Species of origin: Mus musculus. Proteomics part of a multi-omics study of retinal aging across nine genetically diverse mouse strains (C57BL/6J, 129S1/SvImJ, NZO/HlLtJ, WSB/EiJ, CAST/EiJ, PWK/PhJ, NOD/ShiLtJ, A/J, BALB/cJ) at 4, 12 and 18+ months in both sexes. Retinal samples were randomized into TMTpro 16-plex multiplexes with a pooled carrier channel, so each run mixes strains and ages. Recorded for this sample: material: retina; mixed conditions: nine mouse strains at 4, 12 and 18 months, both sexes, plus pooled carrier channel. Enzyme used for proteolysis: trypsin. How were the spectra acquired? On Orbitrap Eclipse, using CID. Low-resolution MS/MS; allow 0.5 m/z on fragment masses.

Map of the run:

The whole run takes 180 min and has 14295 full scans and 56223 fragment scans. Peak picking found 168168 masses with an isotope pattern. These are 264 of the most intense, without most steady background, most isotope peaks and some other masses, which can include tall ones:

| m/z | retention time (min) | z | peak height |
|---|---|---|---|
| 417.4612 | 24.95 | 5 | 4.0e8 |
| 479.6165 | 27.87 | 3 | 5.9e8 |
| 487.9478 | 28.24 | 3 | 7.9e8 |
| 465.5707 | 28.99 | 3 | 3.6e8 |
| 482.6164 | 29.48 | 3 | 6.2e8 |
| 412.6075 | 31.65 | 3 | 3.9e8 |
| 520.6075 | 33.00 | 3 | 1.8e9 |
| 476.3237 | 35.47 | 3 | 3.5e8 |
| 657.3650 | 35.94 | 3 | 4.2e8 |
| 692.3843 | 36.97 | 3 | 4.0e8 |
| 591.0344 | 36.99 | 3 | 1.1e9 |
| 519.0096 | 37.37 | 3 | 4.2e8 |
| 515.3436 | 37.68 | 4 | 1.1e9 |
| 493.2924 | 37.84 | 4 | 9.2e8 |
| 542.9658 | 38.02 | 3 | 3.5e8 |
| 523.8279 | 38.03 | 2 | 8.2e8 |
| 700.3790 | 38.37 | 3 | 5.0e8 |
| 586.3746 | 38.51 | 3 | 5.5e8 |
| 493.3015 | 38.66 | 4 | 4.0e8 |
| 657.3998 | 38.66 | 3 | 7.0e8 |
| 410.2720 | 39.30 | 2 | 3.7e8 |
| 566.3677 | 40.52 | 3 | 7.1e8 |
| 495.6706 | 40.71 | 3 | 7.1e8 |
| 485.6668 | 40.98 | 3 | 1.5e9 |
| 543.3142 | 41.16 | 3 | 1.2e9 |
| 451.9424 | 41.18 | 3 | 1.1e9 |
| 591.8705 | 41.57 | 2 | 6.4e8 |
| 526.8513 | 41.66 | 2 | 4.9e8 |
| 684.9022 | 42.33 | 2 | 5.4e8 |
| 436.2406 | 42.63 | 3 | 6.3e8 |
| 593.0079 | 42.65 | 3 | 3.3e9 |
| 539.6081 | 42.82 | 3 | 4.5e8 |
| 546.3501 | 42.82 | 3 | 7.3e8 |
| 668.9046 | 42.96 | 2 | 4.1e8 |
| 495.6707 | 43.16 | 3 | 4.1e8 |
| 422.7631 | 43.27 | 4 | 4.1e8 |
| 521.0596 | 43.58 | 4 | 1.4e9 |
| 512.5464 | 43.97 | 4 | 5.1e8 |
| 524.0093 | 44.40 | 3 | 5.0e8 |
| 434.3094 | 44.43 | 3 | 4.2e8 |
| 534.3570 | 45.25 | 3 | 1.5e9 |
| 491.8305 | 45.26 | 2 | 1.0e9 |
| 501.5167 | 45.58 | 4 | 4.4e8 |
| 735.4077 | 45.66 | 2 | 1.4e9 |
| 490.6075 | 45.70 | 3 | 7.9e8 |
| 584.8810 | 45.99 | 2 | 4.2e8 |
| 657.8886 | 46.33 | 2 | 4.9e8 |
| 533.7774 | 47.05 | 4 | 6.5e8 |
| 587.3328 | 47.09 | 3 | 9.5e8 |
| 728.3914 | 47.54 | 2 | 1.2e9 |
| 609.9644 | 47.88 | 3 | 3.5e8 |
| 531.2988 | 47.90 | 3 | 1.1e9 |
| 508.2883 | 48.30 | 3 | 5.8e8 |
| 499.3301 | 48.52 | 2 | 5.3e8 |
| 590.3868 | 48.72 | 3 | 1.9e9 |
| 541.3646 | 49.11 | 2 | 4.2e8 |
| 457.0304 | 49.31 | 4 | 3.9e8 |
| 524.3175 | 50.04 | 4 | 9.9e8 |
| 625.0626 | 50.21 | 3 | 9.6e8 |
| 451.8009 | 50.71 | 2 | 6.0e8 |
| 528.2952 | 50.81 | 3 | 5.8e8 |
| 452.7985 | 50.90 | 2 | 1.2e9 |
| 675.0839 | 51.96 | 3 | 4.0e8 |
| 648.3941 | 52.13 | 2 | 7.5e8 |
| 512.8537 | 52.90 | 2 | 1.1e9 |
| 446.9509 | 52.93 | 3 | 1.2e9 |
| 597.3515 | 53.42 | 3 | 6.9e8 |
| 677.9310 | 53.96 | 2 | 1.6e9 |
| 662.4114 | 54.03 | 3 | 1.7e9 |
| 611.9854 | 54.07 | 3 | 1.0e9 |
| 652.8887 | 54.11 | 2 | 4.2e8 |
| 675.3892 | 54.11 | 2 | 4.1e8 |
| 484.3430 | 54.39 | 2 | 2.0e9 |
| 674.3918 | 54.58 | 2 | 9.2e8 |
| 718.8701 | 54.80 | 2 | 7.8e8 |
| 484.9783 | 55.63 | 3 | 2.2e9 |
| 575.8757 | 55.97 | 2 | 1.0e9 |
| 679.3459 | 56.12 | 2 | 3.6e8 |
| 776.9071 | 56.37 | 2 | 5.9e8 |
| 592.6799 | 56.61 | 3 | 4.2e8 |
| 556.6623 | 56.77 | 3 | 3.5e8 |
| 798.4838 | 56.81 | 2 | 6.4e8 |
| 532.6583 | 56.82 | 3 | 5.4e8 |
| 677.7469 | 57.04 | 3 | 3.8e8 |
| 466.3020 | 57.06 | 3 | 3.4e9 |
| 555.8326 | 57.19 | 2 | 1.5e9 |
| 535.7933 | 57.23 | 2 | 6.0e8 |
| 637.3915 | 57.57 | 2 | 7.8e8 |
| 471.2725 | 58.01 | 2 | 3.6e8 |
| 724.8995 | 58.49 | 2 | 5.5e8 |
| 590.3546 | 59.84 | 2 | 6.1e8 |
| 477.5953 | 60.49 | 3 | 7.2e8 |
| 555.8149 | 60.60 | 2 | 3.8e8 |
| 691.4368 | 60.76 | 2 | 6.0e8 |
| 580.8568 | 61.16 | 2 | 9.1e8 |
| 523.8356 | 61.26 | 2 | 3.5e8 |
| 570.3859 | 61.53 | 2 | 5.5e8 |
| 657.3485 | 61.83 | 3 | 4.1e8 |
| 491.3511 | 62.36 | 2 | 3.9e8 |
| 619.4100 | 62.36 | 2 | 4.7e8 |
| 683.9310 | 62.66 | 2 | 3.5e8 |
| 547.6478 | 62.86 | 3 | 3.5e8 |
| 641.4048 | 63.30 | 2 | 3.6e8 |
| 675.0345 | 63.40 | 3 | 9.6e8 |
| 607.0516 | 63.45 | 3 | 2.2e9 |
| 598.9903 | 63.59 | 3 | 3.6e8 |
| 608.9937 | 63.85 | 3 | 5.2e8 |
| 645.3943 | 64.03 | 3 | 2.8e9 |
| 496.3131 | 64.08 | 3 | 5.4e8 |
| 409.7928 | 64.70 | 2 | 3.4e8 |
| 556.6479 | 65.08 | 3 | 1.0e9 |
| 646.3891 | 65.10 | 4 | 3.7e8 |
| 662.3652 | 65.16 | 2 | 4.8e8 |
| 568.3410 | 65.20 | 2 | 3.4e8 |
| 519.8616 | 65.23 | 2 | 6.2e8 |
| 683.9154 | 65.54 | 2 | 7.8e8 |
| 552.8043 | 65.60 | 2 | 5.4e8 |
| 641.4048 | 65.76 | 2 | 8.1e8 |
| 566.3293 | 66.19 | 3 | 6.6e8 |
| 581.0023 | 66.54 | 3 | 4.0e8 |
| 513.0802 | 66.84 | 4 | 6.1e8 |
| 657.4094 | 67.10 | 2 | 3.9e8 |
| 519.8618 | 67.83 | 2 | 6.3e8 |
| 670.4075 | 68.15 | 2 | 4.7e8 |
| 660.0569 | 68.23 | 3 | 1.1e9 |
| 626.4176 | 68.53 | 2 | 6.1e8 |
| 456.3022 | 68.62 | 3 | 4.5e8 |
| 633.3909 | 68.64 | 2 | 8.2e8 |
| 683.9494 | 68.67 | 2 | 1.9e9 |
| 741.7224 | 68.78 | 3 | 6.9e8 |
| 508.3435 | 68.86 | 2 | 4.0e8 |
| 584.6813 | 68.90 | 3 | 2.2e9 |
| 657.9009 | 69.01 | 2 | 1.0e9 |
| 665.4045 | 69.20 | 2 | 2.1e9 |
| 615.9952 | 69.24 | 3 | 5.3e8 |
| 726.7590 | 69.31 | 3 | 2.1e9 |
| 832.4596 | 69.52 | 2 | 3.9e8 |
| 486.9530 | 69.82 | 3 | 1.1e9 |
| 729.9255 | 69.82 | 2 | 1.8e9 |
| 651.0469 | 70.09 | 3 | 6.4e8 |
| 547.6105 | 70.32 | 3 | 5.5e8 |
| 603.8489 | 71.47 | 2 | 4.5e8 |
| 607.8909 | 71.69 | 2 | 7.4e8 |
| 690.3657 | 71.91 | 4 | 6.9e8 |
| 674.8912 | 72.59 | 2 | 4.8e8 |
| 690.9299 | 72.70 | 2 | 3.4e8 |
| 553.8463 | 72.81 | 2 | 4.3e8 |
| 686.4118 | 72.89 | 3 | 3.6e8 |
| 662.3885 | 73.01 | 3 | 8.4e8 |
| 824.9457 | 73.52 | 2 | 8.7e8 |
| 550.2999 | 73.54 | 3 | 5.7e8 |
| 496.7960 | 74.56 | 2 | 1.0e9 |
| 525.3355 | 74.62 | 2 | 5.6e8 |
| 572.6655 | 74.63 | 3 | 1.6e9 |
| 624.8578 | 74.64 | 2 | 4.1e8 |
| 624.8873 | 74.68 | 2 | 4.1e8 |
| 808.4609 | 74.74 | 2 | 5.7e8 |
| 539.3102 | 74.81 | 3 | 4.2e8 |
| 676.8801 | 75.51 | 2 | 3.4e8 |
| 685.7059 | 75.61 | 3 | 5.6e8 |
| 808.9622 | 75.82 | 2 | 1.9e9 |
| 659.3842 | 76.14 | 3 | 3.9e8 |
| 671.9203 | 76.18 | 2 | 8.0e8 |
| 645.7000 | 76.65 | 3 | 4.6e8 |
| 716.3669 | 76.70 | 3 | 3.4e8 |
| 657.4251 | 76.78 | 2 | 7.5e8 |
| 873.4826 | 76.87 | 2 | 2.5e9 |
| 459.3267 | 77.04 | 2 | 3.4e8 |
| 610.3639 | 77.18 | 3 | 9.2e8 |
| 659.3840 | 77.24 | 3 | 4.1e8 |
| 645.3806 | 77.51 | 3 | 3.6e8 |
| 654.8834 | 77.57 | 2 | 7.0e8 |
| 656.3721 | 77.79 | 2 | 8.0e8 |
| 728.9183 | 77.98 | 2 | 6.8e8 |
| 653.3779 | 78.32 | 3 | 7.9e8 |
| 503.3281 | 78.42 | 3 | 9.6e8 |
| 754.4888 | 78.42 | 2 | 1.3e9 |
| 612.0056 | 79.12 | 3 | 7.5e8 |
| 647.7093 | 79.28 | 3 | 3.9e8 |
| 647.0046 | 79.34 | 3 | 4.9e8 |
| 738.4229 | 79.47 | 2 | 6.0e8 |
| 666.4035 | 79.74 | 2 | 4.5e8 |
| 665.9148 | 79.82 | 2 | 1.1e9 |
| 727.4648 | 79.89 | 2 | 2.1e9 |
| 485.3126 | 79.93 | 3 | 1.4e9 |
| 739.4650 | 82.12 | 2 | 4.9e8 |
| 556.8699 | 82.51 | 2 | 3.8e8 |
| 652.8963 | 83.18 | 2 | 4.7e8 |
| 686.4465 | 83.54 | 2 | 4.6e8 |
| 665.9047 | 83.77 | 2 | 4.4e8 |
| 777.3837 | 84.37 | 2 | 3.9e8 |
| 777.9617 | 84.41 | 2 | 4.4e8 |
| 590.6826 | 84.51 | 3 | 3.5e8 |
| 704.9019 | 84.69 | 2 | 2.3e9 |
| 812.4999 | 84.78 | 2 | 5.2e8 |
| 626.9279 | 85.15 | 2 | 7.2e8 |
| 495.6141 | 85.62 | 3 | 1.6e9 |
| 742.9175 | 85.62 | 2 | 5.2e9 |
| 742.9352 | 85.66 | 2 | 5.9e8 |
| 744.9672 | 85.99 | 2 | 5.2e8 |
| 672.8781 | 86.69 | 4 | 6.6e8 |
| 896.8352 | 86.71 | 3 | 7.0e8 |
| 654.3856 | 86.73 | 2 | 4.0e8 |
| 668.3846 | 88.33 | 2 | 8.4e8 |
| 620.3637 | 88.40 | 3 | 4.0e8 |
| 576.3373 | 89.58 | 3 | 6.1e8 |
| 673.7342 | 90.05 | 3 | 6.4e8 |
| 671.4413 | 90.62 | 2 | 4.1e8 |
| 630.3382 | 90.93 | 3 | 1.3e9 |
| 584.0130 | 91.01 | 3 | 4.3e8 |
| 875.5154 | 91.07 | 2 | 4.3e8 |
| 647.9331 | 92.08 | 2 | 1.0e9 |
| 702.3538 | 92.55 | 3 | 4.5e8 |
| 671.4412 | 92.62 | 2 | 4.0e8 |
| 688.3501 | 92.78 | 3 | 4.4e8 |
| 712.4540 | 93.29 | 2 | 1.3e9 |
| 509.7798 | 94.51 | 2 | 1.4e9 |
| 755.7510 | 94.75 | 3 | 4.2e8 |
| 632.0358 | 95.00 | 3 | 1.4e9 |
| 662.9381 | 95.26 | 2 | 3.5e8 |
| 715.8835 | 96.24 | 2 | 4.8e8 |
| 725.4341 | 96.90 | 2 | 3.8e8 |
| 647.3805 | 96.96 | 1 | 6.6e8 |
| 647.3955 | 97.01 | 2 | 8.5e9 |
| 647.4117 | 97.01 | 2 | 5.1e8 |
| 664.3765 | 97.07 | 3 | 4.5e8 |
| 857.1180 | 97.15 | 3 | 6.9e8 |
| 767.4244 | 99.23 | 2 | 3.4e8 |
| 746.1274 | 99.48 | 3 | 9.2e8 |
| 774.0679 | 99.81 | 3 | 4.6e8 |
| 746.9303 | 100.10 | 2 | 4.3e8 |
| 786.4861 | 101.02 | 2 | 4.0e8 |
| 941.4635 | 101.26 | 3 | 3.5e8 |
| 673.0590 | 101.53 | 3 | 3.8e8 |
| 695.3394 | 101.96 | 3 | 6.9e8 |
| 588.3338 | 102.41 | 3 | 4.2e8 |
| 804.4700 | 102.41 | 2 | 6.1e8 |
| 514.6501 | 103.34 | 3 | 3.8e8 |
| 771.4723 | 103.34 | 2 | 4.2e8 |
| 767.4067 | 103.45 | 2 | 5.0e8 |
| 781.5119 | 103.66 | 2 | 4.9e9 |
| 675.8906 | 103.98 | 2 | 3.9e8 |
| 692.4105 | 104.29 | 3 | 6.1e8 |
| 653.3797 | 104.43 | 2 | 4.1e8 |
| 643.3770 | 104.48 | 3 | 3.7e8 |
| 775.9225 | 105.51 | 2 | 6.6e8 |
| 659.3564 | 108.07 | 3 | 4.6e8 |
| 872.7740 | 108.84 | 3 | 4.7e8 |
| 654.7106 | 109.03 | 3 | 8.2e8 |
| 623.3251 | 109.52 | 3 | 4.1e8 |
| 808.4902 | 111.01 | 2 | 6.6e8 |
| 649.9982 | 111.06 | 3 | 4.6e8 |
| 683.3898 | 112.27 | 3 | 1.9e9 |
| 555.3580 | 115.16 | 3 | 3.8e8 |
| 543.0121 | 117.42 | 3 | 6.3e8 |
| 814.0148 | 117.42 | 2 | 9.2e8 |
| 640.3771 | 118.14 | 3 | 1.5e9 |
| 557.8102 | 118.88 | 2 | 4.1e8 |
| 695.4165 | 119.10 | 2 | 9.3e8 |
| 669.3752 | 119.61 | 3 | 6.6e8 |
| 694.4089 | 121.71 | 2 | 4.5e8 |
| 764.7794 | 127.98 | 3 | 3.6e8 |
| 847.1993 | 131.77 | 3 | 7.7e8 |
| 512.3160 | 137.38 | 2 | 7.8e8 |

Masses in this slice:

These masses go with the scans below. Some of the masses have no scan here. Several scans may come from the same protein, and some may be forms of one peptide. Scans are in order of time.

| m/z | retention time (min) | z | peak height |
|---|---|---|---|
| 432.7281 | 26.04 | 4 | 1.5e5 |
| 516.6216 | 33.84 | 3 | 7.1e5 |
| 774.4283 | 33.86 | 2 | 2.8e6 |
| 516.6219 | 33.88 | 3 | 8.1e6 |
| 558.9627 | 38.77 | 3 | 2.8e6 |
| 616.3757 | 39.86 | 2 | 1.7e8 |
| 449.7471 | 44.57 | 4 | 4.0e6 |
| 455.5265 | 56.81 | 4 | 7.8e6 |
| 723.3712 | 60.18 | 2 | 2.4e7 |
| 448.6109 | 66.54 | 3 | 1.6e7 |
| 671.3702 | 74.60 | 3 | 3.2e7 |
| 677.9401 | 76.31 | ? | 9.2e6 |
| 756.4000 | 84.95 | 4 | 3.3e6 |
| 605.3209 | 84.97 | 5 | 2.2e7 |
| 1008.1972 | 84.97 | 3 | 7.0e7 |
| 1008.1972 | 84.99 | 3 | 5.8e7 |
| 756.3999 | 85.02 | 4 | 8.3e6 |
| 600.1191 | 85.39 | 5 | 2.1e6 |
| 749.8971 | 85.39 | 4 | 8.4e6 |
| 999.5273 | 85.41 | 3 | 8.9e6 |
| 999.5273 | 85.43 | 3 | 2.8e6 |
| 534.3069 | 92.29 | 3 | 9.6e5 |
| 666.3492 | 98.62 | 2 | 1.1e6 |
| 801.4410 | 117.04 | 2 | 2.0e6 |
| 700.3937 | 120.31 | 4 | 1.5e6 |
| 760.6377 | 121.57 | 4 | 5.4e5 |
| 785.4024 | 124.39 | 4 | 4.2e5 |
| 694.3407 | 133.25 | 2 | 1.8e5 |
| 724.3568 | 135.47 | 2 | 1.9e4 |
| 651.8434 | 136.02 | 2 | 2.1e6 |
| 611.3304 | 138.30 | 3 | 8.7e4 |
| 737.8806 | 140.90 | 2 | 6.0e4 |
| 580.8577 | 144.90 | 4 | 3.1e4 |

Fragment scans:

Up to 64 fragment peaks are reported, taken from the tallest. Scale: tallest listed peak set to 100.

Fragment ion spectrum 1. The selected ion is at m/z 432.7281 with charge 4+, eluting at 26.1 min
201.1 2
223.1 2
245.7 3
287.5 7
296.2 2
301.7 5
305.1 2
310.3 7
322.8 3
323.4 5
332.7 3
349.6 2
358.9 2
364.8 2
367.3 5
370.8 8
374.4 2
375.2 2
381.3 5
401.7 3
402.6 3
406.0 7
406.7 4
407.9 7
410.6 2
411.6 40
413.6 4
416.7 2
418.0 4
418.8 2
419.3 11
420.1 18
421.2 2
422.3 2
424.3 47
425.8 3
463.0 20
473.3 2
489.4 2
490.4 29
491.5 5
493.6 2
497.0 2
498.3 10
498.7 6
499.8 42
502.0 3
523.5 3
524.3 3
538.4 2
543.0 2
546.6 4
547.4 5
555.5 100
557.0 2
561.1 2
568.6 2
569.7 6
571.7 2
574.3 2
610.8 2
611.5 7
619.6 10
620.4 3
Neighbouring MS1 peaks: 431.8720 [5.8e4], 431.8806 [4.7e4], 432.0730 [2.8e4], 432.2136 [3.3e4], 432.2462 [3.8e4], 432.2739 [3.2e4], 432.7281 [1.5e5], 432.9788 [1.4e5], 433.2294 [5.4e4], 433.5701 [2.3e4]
Ion assignments: {"y9+++": 370.8, "b1": 419.3, "y7++": 463.0, "b2": 490.4, "b2 iso1": 491.5, "y8++": 498.3, "y9++": 555.5, "b3": 619.6, "b3 iso1": 620.4}
Proposed peptide: (tmtpro)-NAENAYHIHQAR (very strong, 98%)
Protein: Chromatin-remodeling ATPase INO80 (Ino80, Q6ZPV2)

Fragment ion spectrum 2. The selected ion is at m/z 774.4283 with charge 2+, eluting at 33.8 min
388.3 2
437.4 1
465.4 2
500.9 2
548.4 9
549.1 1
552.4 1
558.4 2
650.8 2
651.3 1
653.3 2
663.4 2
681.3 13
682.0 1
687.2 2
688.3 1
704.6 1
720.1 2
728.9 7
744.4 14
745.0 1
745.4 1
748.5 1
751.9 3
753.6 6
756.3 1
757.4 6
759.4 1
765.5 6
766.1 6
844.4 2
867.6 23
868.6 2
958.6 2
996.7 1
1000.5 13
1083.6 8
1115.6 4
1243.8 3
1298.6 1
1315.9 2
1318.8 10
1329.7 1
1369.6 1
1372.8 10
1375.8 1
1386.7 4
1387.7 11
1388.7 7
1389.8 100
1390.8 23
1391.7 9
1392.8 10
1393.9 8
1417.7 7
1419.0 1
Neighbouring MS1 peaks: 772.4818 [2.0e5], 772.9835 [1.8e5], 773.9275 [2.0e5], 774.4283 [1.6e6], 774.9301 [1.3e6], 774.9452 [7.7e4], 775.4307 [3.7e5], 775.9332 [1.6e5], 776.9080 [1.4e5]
Ion assignments: {"b1": 465.4, "y2": 548.4, "b3": 681.3, "precursor-H2O++": 765.5, "b4": 844.4, "y4": 867.6, "y4 iso1": 868.6, "b5": 1000.5, "y6": 1083.6}
Proposed peptide: (tmtpro)-C(cam)SEYRPK(tmtpro) (very strong, 99%)
Protein: High mobility group protein B1 (Hmgb1, P63158)

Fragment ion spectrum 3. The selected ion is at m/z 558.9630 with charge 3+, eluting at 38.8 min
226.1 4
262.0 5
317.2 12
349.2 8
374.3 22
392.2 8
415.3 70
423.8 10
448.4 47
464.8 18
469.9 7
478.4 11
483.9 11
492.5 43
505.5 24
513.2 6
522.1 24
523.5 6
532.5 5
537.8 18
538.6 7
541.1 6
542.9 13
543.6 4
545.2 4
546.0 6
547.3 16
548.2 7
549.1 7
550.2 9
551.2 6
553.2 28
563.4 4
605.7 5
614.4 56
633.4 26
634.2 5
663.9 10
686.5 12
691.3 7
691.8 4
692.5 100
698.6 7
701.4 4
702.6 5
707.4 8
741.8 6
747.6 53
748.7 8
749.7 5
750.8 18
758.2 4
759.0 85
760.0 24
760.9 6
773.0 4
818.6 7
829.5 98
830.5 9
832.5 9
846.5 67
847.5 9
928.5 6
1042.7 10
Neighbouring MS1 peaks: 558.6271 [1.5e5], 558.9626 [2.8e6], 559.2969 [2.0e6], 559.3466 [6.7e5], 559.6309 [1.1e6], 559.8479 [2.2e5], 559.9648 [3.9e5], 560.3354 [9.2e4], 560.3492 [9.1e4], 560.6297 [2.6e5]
Ion assignments: {"y3": 349.2, "b4++": 374.3, "b1": 392.2, "y7++": 415.3, "b5++": 423.8, "y4": 448.4, "y8++": 464.8, "b6++": 492.5, "b2": 505.5, "y9++": 522.1, "precursor-H2O+++": 553.2, "y5": 563.4, "b8++": 614.4, "b3 or y11-H2O++": 633.4, "b9++": 663.9, "y6": 692.5, "b10++": 707.4, "b4": 747.6, "b4 iso1": 748.7, "b11++": 750.8, "a5": 818.6, "y7": 829.5, "y7 iso1": 830.5, "b5": 846.5, "b5 iso1": 847.5, "y8": 928.5, "y9": 1042.7}
Proposed peptide: (tmtpro)-SLQNVHEDVSSR (very strong, 99%)
Protein: Arsenite methyltransferase (As3mt, Q91WU5)

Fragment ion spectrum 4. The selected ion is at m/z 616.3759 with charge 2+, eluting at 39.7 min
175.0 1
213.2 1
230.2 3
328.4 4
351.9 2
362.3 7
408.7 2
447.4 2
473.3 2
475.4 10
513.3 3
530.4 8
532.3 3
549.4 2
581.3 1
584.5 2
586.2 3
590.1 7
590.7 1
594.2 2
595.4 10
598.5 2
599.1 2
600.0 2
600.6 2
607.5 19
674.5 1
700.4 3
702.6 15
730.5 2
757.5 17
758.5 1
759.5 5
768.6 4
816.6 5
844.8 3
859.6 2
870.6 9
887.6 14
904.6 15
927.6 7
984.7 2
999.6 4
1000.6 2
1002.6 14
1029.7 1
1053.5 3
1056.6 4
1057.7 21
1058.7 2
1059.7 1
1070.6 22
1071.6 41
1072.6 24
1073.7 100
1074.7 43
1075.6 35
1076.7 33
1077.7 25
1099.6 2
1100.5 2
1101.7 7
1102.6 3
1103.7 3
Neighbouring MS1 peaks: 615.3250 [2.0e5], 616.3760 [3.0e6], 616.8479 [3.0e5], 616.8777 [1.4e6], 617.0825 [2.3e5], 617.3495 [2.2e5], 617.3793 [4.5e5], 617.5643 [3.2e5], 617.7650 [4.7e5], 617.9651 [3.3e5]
Ion assignments: {"y3-NH3": 328.4, "y5": 473.3, "y6-NH3": 513.3, "y6": 530.4, "b3": 532.3, "precursor-H2O++": 607.5, "y8": 700.4, "b5": 702.6, "b6": 759.5, "b7": 816.6, "b8": 887.6, "b9-NH3": 927.6, "b10": 1057.7, "b10 iso1": 1058.7}
Proposed peptide: (tmtpro)-VGAAVGGAGLR (moderate, 70%)
Protein: Synaptotagmin-5 (Syt5, Q9R0N5), if the peptide is right

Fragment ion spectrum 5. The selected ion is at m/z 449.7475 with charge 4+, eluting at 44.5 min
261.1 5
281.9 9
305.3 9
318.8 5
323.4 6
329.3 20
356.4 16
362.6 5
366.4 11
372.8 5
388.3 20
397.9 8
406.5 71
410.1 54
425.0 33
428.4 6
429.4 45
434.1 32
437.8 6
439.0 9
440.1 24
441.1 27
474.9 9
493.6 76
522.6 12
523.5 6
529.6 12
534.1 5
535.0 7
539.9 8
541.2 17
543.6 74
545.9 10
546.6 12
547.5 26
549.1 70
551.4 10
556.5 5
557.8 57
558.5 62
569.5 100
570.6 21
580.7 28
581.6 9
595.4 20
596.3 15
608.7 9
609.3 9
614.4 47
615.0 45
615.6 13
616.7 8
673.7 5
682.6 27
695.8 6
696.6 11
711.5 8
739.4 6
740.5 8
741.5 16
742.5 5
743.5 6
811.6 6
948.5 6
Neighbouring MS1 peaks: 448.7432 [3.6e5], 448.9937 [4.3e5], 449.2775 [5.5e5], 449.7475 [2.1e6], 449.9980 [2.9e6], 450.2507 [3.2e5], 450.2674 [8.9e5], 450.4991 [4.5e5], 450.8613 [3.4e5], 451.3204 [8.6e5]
Ion assignments: {"y3++": 356.4, "b1 or b4++": 406.5, "y7+++": 410.1, "y4++": 425.0, "b5++": 474.9, "y5++": 493.6, "b6++": 543.6, "y6++": 557.8, "b2": 569.5, "b2 iso1": 570.6, "y2": 580.7, "y2 iso1": 581.6, "y7++": 614.4, "b8++": 673.7, "b3": 682.6, "y3": 711.5, "b4": 811.6, "b5": 948.5}
Proposed peptide: (tmtpro)-TYLEHHMEK(tmtpro) (very strong, 99%)
Protein: Arsenite methyltransferase (As3mt, Q91WU5)

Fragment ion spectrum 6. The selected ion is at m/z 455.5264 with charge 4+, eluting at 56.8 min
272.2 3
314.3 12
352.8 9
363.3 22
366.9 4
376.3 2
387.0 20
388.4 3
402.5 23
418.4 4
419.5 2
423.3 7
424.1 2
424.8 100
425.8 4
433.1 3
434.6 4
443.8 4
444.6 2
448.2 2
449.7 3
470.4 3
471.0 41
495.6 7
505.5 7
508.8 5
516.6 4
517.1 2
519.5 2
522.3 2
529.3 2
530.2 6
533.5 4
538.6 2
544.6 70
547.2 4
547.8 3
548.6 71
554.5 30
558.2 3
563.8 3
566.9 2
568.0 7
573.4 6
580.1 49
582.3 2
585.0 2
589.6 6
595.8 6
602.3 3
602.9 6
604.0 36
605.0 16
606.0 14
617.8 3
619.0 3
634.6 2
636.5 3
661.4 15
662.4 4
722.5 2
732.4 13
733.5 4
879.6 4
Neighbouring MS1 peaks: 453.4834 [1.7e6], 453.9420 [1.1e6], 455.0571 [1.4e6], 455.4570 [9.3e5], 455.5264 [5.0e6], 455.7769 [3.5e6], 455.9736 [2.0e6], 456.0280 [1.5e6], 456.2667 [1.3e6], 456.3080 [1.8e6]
Ion assignments: {"y2": 272.2, "y5+++": 314.3, "y3++": 352.8, "y6+++": 363.3, "b1": 376.3, "y7+++": 387.0, "y4++": 402.5, "y8+++": 424.8, "y5++": 471.0, "y6++": 544.6, "y7++": 580.1, "b4": 661.4, "b4 iso1": 662.4, "b5": 732.4, "b5 iso1": 733.5, "b6": 879.6}
Proposed peptide: (tmtpro)-AGDIAFHVK(tmtpro)PR (very strong, 99%)
Protein: Grifin (Grifin, Q9D1U0)

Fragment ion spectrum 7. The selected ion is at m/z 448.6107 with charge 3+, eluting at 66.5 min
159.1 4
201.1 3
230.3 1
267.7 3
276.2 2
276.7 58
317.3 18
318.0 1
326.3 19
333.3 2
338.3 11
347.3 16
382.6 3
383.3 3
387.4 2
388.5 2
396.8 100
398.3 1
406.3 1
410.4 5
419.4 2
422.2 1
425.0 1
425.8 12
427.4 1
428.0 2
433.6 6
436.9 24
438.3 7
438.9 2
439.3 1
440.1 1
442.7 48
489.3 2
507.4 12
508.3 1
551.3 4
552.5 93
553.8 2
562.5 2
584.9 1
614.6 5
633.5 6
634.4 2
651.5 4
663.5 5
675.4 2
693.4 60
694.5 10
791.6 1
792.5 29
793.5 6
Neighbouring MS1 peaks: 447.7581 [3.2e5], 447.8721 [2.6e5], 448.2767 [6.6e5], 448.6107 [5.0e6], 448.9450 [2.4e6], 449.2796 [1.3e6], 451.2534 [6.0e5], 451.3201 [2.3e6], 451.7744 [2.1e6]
Ion assignments: {"y3++": 326.3, "b4-H2O++": 338.3, "b4++": 347.3, "precursor-H2O+++": 442.7, "b2": 551.3, "y3-H2O": 633.5, "y3-H2O iso1": 634.4, "y3": 651.5, "b4": 693.4, "b4 iso1": 694.5}
Proposed peptide: (tmtpro)-M(ox)VAASIK(tmtpro) (very weak, 30%)
Protein: Bleomycin hydrolase (Blmh, Q8R016), if the peptide is right

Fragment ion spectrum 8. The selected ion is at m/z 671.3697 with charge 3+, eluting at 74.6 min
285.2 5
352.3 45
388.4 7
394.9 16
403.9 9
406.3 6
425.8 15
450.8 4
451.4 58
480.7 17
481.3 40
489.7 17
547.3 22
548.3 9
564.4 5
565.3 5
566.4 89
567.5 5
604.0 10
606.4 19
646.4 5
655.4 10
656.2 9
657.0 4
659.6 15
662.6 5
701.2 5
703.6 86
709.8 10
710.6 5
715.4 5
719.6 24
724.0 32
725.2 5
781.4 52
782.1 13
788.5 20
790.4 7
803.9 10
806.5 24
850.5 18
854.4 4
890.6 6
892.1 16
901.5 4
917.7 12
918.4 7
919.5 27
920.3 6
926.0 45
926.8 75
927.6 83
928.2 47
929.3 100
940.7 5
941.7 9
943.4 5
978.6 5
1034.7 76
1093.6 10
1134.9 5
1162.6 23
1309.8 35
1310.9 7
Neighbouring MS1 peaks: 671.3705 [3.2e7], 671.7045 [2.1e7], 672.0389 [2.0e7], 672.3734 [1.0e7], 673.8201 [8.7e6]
Ion assignments: {"y3++": 352.3, "b5++": 403.9, "b1": 406.3, "y4++": 425.8, "y1": 451.4, "y6++": 547.3, "y2": 566.4, "y2 iso1": 567.5, "y7++": 604.0, "b3": 606.4, "b9-H2O++": 646.4, "b9++": 655.4, "y3": 703.6, "b4": 719.6, "b10++": 724.0, "b11++": 781.4, "b5-H2O": 788.5, "y11++": 803.9, "b5": 806.5, "y4": 850.5, "b6-H2O": 901.5, "b6": 919.5, "b6 iso1": 920.3, "y5": 978.6, "b7": 1034.7, "y6": 1093.6, "b8": 1162.6, "b9": 1309.8, "b9 iso1": 1310.9}
Proposed peptide: (tmtpro)-TAELSLDQFHDK(tmtpro) (very strong, 99%)
Protein: Calnexin (Canx, P35564)

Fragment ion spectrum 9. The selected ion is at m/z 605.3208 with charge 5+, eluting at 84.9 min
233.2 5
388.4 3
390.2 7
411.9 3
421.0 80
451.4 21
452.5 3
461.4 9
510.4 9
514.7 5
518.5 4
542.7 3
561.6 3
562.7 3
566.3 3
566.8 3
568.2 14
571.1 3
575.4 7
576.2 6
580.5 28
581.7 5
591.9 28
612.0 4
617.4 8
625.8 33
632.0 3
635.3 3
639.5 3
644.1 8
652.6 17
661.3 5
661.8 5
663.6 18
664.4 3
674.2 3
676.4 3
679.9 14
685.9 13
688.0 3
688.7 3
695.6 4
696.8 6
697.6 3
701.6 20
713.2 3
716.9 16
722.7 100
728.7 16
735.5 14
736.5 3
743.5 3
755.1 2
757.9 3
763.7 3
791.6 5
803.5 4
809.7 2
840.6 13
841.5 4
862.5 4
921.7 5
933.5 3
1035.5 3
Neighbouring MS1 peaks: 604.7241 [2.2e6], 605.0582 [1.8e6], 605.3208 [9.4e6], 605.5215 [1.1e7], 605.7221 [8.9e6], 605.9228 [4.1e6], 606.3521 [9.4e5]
Ion assignments: {"y4++": 421.0, "y1": 451.4, "y1 iso1": 452.5, "b5++": 461.4, "y9+++": 568.2, "y2": 580.5, "y10+++": 591.9, "y11+++": 625.8, "b9-H2O++": 652.6, "y12+++": 663.6, "b4": 735.5, "b4 iso1": 736.5, "y3": 743.5, "y4": 840.6, "y4 iso1": 841.5, "b5": 921.7, "b6": 1035.5}
Proposed peptide: (tmtpro)-LGEMWNNTAADDK(tmtpro)QPYEK(tmtpro) (very strong, 99%)
Protein: High mobility group protein B1 (Hmgb1, P63158)

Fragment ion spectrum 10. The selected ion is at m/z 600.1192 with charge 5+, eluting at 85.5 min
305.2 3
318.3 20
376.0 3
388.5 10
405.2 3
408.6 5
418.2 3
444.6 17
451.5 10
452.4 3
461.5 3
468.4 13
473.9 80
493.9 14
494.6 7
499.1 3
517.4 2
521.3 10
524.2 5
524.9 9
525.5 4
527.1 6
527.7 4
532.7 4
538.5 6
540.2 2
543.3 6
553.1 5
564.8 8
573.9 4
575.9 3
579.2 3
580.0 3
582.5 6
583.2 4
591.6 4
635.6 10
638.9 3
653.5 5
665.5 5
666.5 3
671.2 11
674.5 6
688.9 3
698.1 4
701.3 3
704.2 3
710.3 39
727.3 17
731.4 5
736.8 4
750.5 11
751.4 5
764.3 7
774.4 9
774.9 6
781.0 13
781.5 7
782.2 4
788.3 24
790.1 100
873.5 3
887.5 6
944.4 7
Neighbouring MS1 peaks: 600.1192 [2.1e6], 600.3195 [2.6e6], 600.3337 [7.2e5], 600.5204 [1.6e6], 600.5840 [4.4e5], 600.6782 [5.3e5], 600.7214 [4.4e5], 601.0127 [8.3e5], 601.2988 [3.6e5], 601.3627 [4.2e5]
Ion assignments: {"y3++": 318.3, "b1": 418.2, "y1": 451.5, "y1 iso1": 452.4, "b7++": 493.9, "y2-NH3": 521.3, "y2": 538.5, "y3": 635.6, "y12+++": 671.2, "b4": 701.3, "b8++": 710.3, "y11-H2O++": 781.0, "y11++": 790.1, "b6": 887.5}
Proposed peptide: (tmtpro)-IADPDAVK(tmtpro)PDDWDEDAPSK(tmtpro) (very strong, 99%)
Protein: Calnexin (Canx, P35564)

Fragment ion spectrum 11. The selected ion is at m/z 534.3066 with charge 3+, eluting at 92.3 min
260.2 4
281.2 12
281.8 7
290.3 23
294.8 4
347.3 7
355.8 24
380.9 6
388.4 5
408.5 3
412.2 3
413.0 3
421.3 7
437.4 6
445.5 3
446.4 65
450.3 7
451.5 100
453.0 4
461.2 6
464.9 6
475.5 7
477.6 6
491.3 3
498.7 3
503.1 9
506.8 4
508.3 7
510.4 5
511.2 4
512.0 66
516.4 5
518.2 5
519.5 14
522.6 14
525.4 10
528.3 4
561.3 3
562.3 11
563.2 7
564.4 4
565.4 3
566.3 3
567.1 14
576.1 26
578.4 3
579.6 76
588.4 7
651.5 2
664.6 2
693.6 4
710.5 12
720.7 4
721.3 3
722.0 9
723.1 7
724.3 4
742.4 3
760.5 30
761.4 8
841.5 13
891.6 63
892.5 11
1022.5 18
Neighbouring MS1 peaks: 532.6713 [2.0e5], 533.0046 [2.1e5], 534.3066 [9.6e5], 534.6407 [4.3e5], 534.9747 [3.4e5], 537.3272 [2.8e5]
Ion assignments: {"y2++": 290.3, "y3++": 355.8, "y4++": 421.3, "b6++": 446.4, "y1": 451.5, "b2": 475.5, "b7-H2O++": 503.1, "b7++": 512.0, "y2-NH3": 562.3, "b8-H2O++": 567.1, "b8++": 576.1, "y2": 579.6, "b3": 588.4, "y3": 710.5, "b5": 760.5, "b5 iso1": 761.4, "y4": 841.5, "b6": 891.6, "b6 iso1": 892.5, "b7": 1022.5}
Proposed peptide: (tmtpro)-GIIGDMMQK(tmtpro) (very strong, 99%)
Protein: CUE domain-containing protein 2 (Cuedc2, Q9CXX9)

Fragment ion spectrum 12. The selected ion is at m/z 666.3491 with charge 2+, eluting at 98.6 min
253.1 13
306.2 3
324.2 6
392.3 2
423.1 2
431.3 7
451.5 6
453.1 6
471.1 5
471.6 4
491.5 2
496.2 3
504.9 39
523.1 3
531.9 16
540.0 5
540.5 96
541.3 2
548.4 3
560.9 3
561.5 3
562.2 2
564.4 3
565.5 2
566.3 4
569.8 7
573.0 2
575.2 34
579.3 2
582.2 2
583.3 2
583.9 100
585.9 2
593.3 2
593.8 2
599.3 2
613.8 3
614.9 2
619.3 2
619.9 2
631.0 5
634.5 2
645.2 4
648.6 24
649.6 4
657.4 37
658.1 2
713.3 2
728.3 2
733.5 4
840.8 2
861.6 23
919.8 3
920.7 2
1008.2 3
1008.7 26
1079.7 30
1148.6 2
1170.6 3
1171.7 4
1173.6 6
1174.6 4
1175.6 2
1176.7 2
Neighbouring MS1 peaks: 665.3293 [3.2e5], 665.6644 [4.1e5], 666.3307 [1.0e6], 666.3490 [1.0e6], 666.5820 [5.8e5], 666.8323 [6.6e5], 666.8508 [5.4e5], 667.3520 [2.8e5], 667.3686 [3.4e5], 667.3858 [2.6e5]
Ion assignments: {"y2": 253.1, "y3-H2O": 306.2, "y3": 324.2, "b1": 392.3, "y5": 599.3, "b3": 619.3, "precursor-H2O++": 657.4, "y6": 713.3, "b4": 733.5, "b5": 861.6, "b6": 1008.7, "b7": 1079.7}
Proposed peptide: (tmtpro)-SLNNQFASF (very strong, 99%)
Protein: Keratin, type II cytoskeletal 1 (KRT1, P04264, Homo sapiens) (or a close relative), a common contaminant

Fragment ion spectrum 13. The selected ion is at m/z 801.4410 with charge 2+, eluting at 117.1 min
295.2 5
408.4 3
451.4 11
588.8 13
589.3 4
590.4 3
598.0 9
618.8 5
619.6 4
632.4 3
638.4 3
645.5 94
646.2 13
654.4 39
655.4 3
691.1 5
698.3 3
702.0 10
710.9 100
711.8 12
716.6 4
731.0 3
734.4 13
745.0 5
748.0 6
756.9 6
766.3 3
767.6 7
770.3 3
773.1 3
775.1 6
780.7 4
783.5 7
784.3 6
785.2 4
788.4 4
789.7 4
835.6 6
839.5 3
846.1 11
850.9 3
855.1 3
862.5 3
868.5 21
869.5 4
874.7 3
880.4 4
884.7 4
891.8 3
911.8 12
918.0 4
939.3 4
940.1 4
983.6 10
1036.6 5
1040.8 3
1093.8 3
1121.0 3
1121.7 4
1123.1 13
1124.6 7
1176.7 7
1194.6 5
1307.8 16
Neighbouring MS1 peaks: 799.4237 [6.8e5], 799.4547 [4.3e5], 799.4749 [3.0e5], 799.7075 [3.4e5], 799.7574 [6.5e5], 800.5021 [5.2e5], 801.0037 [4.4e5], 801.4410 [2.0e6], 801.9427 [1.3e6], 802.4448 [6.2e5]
Ion assignments: {"y2": 295.2, "y3": 408.4, "b3": 638.4, "y7-H2O": 716.6, "y7": 734.4, "b4": 767.6, "y8": 835.6, "b5": 868.5, "b5 iso1": 869.5, "b7": 1036.6, "b8": 1093.8, "b9-H2O": 1176.7, "b9": 1194.6, "b10": 1307.8}
Proposed peptide: (tmtpro)-GIYETPAGTILY (strong, 90%)
Protein: Argininosuccinate synthase (Ass1, P16460)

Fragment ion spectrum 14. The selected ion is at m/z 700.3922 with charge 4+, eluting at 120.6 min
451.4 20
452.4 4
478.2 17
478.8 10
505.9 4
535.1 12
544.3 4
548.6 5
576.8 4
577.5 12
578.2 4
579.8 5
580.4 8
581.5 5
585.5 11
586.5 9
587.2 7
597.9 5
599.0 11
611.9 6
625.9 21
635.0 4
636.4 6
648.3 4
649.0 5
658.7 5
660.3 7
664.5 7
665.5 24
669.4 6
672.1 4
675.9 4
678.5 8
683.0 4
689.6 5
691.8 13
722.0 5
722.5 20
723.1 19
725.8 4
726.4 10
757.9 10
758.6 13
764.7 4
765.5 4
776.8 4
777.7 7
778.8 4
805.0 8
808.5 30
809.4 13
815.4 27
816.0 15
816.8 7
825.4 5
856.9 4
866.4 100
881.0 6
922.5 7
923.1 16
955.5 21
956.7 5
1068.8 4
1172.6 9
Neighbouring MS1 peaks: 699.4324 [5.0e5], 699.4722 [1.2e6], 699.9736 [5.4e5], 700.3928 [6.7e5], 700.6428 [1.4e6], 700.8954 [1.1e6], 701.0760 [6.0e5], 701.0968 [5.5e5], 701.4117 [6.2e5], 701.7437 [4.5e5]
Ion assignments: {"b6++": 535.1, "b7++": 585.5, "y10++": 722.5, "y11++": 757.9, "b4": 808.5, "b4 iso1": 809.4, "y12++": 815.4, "y13++": 866.4, "b5": 955.5}
Proposed peptide: (tmtpro)-FEINFLTDAGDIAFHVK(tmtpro)PR (very strong, 99%)
Protein: Grifin (Grifin, Q9D1U0)

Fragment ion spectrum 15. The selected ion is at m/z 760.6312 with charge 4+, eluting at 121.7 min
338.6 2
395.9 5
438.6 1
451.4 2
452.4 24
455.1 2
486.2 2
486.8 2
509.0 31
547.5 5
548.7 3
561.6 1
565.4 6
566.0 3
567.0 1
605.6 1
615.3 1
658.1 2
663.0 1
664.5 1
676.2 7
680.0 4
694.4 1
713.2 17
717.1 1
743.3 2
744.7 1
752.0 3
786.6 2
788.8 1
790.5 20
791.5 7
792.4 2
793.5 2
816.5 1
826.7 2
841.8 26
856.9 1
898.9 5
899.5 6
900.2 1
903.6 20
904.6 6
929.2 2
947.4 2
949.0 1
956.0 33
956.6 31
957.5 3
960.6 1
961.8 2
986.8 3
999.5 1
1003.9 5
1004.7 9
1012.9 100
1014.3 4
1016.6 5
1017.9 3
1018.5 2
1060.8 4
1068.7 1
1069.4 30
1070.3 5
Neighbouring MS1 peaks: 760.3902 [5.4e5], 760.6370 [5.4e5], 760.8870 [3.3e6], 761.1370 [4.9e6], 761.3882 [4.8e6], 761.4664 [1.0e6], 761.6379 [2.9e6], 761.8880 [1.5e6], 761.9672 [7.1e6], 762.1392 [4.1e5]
Ion assignments: {"b5++": 452.4, "b6++": 509.0, "b2": 547.5, "y17+++": 713.2, "b4": 790.5, "b4 iso1": 791.5, "y13++": 841.8, "y14++": 898.9, "b5": 903.6, "b5 iso1": 904.6, "y15++": 956.0, "y16++": 1012.9, "b6": 1016.6, "y17++": 1069.4}
Proposed peptide: (tmtpro)-EIENLILNDPDFQHEDYNFLTR (strong, 90%)
Protein: Peroxisomal acyl-coenzyme A oxidase 1 (Acox1, Q9R0H0)

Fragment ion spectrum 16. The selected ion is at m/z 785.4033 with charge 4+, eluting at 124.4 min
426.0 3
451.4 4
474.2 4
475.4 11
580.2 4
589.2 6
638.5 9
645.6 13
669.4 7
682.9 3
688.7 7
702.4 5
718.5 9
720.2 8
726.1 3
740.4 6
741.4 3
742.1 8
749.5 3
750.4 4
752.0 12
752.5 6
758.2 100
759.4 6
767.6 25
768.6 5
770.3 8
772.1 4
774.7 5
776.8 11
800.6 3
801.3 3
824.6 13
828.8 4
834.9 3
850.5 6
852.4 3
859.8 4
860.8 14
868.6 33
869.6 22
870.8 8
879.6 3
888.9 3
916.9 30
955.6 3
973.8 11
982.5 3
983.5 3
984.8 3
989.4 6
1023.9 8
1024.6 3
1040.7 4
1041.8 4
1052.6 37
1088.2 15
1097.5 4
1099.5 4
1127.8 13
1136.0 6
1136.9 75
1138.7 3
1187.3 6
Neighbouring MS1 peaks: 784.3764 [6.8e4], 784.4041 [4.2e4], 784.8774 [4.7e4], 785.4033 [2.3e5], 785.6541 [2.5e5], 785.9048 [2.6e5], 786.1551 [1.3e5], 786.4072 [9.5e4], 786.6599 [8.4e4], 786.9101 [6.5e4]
Against scan 13, this peptide measures about 1536.72 Da heavier. Recurring here: scan 13's b3, b4 and b5.
Ion assignments: {"b2": 475.4, "b3": 638.5, "y5": 669.4, "y6": 740.4, "y6 iso1": 741.4, "b4": 767.6, "b4 iso1": 768.6, "b20+++": 824.6, "b5": 868.6, "y15++": 916.9, "y8": 982.5, "y17++": 1023.9}
Proposed peptide: (tmtpro)-GIYETPAGTILYHAHLDIEAFTMDR (very strong, 99%)
Protein: Argininosuccinate synthase (Ass1, P16460)

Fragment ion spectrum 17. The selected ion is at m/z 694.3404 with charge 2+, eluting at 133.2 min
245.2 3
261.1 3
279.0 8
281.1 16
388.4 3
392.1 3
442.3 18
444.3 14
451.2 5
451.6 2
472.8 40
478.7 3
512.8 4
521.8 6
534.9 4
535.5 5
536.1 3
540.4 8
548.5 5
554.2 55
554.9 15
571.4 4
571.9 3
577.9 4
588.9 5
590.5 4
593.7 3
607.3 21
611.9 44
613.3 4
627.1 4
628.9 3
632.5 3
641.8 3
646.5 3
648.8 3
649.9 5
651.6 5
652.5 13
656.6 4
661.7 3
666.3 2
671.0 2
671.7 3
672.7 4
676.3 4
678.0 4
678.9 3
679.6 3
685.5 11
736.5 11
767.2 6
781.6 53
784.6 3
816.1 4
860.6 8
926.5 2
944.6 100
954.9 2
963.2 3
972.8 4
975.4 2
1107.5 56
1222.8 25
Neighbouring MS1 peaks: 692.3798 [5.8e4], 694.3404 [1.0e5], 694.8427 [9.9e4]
Ion assignments: {"y2": 281.1, "y3": 444.3, "y4": 607.3, "b3": 652.5, "precursor-H2O++": 685.5, "y5": 736.5, "b4": 781.6, "b5-H2O": 926.5, "b5": 944.6, "b6": 1107.5, "b7": 1222.8}
Proposed peptide: (tmtpro)-SFLEYYDF (very strong, 99%)
Protein: Ubiquitin-conjugating enzyme E2 Z (Ube2z, Q3UE37)

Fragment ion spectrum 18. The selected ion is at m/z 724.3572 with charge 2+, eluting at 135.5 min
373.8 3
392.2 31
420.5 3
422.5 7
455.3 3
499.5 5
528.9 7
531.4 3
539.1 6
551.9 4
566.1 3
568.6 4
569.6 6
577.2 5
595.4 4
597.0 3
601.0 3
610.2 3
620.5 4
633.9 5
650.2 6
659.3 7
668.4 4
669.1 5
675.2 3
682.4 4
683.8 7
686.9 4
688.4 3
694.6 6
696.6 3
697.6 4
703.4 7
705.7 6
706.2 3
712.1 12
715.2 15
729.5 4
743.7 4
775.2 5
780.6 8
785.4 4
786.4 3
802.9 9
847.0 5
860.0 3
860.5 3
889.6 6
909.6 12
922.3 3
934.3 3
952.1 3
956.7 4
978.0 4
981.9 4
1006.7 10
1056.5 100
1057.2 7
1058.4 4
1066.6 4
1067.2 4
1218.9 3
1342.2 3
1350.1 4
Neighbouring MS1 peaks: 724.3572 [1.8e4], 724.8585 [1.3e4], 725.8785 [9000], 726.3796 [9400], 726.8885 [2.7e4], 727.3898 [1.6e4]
Ion assignments: {"y3 or a1": 392.2, "y4": 539.1, "y5": 668.4, "precursor-H2O++": 715.2, "b5": 909.6, "b6": 1056.5}
Proposed peptide: (tmtpro)-DVNFEFPEF (strong, 95%)
Protein: Small ribosomal subunit protein eS7 (Rps7, P62082)

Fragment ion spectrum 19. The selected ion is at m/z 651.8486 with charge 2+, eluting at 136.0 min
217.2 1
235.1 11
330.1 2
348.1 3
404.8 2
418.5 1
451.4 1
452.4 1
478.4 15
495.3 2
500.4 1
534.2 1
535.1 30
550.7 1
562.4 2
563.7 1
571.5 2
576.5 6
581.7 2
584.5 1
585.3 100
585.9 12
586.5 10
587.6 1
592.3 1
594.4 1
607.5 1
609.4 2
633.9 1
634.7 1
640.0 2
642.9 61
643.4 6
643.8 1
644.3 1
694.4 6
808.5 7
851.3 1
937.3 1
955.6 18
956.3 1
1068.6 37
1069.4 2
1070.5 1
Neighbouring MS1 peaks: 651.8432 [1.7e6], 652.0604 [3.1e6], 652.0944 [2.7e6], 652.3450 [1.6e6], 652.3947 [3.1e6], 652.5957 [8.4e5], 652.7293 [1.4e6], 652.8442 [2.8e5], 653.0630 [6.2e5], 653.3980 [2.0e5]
Ion assignments: {"y2": 235.1, "y3": 348.1, "y5": 609.4, "precursor-H2O++": 642.9, "b3": 694.4, "b4": 808.5, "b5": 955.6, "b6": 1068.6}
Proposed peptide: (tmtpro)-FEINFLTD (very strong, 99%)
Protein: Grifin (Grifin, Q9D1U0)

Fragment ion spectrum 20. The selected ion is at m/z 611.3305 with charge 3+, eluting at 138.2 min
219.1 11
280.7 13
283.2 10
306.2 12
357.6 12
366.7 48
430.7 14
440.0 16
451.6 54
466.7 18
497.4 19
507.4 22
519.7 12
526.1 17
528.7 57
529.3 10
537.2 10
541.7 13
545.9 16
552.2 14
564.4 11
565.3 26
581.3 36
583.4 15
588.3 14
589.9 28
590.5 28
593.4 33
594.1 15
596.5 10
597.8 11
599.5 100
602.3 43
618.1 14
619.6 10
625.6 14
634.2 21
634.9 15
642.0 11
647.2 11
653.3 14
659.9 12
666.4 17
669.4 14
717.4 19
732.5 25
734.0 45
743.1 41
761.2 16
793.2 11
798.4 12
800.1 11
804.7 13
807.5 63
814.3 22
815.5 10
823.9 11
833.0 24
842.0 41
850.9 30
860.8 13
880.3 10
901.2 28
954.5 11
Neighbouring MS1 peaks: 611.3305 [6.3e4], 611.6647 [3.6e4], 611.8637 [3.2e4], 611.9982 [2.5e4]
Ion assignments: {"y2": 219.1, "b8-H2O++": 581.3, "b8++": 590.5, "y5": 596.5, "b3-NH3": 602.3, "y6": 653.3, "b10++": 669.4, "b4": 732.5, "b11-H2O++": 734.0, "b11++": 743.1, "b12++": 807.5, "b13-H2O++": 842.0, "b13++": 850.9}
Proposed peptide: (tmtpro)-VQSLQATFGTFESL (strong, 90%)
Protein: Cytoskeleton-associated protein 4 (Ckap4, Q8BMK4)

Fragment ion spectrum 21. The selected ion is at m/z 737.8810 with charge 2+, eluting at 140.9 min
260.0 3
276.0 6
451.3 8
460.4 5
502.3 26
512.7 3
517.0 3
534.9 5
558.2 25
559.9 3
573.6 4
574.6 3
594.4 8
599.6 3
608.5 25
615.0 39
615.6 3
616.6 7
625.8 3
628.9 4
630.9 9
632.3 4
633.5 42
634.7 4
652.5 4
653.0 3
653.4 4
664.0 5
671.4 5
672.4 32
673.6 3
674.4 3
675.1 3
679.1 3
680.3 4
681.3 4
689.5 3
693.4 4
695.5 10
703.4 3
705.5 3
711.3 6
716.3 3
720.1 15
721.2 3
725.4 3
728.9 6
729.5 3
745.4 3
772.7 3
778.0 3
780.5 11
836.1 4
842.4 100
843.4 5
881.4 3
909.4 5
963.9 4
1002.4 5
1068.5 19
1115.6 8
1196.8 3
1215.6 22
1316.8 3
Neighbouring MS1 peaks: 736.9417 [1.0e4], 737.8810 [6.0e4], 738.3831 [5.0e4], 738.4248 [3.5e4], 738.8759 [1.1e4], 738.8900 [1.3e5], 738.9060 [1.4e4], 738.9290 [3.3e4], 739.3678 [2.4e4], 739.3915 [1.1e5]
Ion assignments: {"y2": 260.0, "y5": 633.5, "b3": 695.5, "precursor-H2O++": 728.9, "y6": 780.5, "b4": 842.4, "b4 iso1": 843.4, "y7": 909.4, "b6": 1068.5, "b7": 1215.6}
Proposed peptide: (tmtpro)-NFEFPEFQL (very strong, 99%)
Protein: Small ribosomal subunit protein eS7 (Rps7, P62082)

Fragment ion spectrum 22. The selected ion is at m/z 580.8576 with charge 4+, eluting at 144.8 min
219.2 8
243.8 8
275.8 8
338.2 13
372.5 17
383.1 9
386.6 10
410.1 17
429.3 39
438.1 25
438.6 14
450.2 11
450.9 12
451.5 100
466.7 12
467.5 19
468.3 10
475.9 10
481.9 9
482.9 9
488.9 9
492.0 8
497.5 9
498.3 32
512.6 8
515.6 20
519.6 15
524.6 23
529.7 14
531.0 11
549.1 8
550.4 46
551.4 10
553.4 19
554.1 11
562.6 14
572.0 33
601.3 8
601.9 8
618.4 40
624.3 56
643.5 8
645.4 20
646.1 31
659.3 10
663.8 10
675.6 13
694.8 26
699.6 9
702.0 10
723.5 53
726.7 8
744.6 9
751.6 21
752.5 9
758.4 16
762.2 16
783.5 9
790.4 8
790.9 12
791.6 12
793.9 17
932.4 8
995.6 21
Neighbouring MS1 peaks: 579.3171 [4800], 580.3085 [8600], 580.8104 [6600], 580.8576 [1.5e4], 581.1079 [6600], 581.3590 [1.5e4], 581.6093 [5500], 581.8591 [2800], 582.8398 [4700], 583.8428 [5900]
Ion assignments: {"y2++": 275.8, "y1": 451.5, "y2": 550.4, "y2 iso1": 551.4, "b10++ or y3-H2O": 645.4, "b11++": 702.0, "y12++": 723.5, "b12++": 758.4, "b4": 762.2, "b13++": 793.9, "b6": 932.4}
Proposed peptide: (tmtpro)-LQESLGQSAAIIAALVK(tmtpro) (very strong, 99%)
Protein: D-ribitol-5-phosphate cytidylyltransferase (Crppa, Q5RJG7)

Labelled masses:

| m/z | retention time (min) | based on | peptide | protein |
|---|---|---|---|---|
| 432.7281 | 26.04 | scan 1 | (tmtpro)-NAENAYHIHQAR | Ino80 |
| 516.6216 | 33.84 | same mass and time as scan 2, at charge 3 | (tmtpro)-C(cam)SEYRPK(tmtpro) | Hmgb1 |
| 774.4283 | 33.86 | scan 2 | (tmtpro)-C(cam)SEYRPK(tmtpro) | Hmgb1 |
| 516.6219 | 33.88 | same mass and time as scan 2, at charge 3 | (tmtpro)-C(cam)SEYRPK(tmtpro) | Hmgb1 |
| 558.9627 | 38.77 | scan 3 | (tmtpro)-SLQNVHEDVSSR | As3mt |
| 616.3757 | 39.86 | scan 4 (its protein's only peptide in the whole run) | (tmtpro)-VGAAVGGAGLR (uncertain) | Syt5, if the peptide is right (rests on one peptide) |
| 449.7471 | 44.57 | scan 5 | (tmtpro)-TYLEHHMEK(tmtpro) | As3mt |
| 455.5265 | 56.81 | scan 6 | (tmtpro)-AGDIAFHVK(tmtpro)PR | Grifin |
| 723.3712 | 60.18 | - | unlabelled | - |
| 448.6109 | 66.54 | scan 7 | (tmtpro)-M(ox)VAASIK(tmtpro) (only a guess) | Blmh, if the peptide is right |
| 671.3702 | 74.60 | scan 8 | (tmtpro)-TAELSLDQFHDK(tmtpro) | Canx |
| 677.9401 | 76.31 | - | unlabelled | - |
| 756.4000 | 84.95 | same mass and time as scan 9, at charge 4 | (tmtpro)-LGEMWNNTAADDK(tmtpro)QPYEK(tmtpro) | Hmgb1 |
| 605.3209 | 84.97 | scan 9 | (tmtpro)-LGEMWNNTAADDK(tmtpro)QPYEK(tmtpro) | Hmgb1 |
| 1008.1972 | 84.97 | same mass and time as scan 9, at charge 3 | (tmtpro)-LGEMWNNTAADDK(tmtpro)QPYEK(tmtpro) | Hmgb1 |
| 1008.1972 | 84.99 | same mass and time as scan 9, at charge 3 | (tmtpro)-LGEMWNNTAADDK(tmtpro)QPYEK(tmtpro) | Hmgb1 |
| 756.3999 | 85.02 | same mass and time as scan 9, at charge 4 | (tmtpro)-LGEMWNNTAADDK(tmtpro)QPYEK(tmtpro) | Hmgb1 |
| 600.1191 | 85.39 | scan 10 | (tmtpro)-IADPDAVK(tmtpro)PDDWDEDAPSK(tmtpro) | Canx |
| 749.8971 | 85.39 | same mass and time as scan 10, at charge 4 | (tmtpro)-IADPDAVK(tmtpro)PDDWDEDAPSK(tmtpro) | Canx |
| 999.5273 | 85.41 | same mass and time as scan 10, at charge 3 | (tmtpro)-IADPDAVK(tmtpro)PDDWDEDAPSK(tmtpro) | Canx |
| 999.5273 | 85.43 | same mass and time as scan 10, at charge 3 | (tmtpro)-IADPDAVK(tmtpro)PDDWDEDAPSK(tmtpro) | Canx |
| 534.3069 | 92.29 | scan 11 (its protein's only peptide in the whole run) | (tmtpro)-GIIGDMMQK(tmtpro) | Cuedc2 (rests on one peptide) |
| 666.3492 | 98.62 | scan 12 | (tmtpro)-SLNNQFASF | KRT1 of Homo sapiens (or a close relative), a contaminant |
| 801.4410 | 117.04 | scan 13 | (tmtpro)-GIYETPAGTILY | Ass1 |
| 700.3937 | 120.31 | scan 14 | (tmtpro)-FEINFLTDAGDIAFHVK(tmtpro)PR | Grifin |
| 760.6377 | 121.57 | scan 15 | (tmtpro)-EIENLILNDPDFQHEDYNFLTR | Acox1 |
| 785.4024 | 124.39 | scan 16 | (tmtpro)-GIYETPAGTILYHAHLDIEAFTMDR | Ass1 |
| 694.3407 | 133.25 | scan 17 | (tmtpro)-SFLEYYDF | Ube2z |
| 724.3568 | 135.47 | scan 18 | (tmtpro)-DVNFEFPEF | Rps7 |
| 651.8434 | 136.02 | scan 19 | (tmtpro)-FEINFLTD | Grifin |
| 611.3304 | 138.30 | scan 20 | (tmtpro)-VQSLQATFGTFESL | Ckap4 |
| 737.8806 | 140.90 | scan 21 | (tmtpro)-NFEFPEFQL | Rps7 |
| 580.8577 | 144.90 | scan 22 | (tmtpro)-LQESLGQSAAIIAALVK(tmtpro) | Crppa |

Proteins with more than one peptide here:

- Scans 2 and 9: 2 peptides of High mobility group protein B1 (Hmgb1, P63158). These scans cover residues 106-112 and 129-146 of its 215 residues.
- Scans 3 and 5: 2 peptides of Arsenite methyltransferase (As3mt, Q91WU5). These scans cover residues 47-58 and 114-122 of its 376 residues.
- Scans 6, 14 and 19: 3 peptides of Grifin (Grifin, Q9D1U0). These scans cover residues 32-50 of its 144 residues.
- Scans 8 and 10: 2 peptides of Calnexin (Canx, P35564). These scans cover residues 172-183 and 294-312 of its 591 residues.
- Scans 13 and 16: 2 peptides of Argininosuccinate synthase (Ass1, P16460). These scans cover residues 280-304 of its 412 residues.
- Scans 18 and 21: 2 peptides of Small ribosomal subunit protein eS7 (Rps7, P62082). These scans cover residues 184-194 of its 194 residues.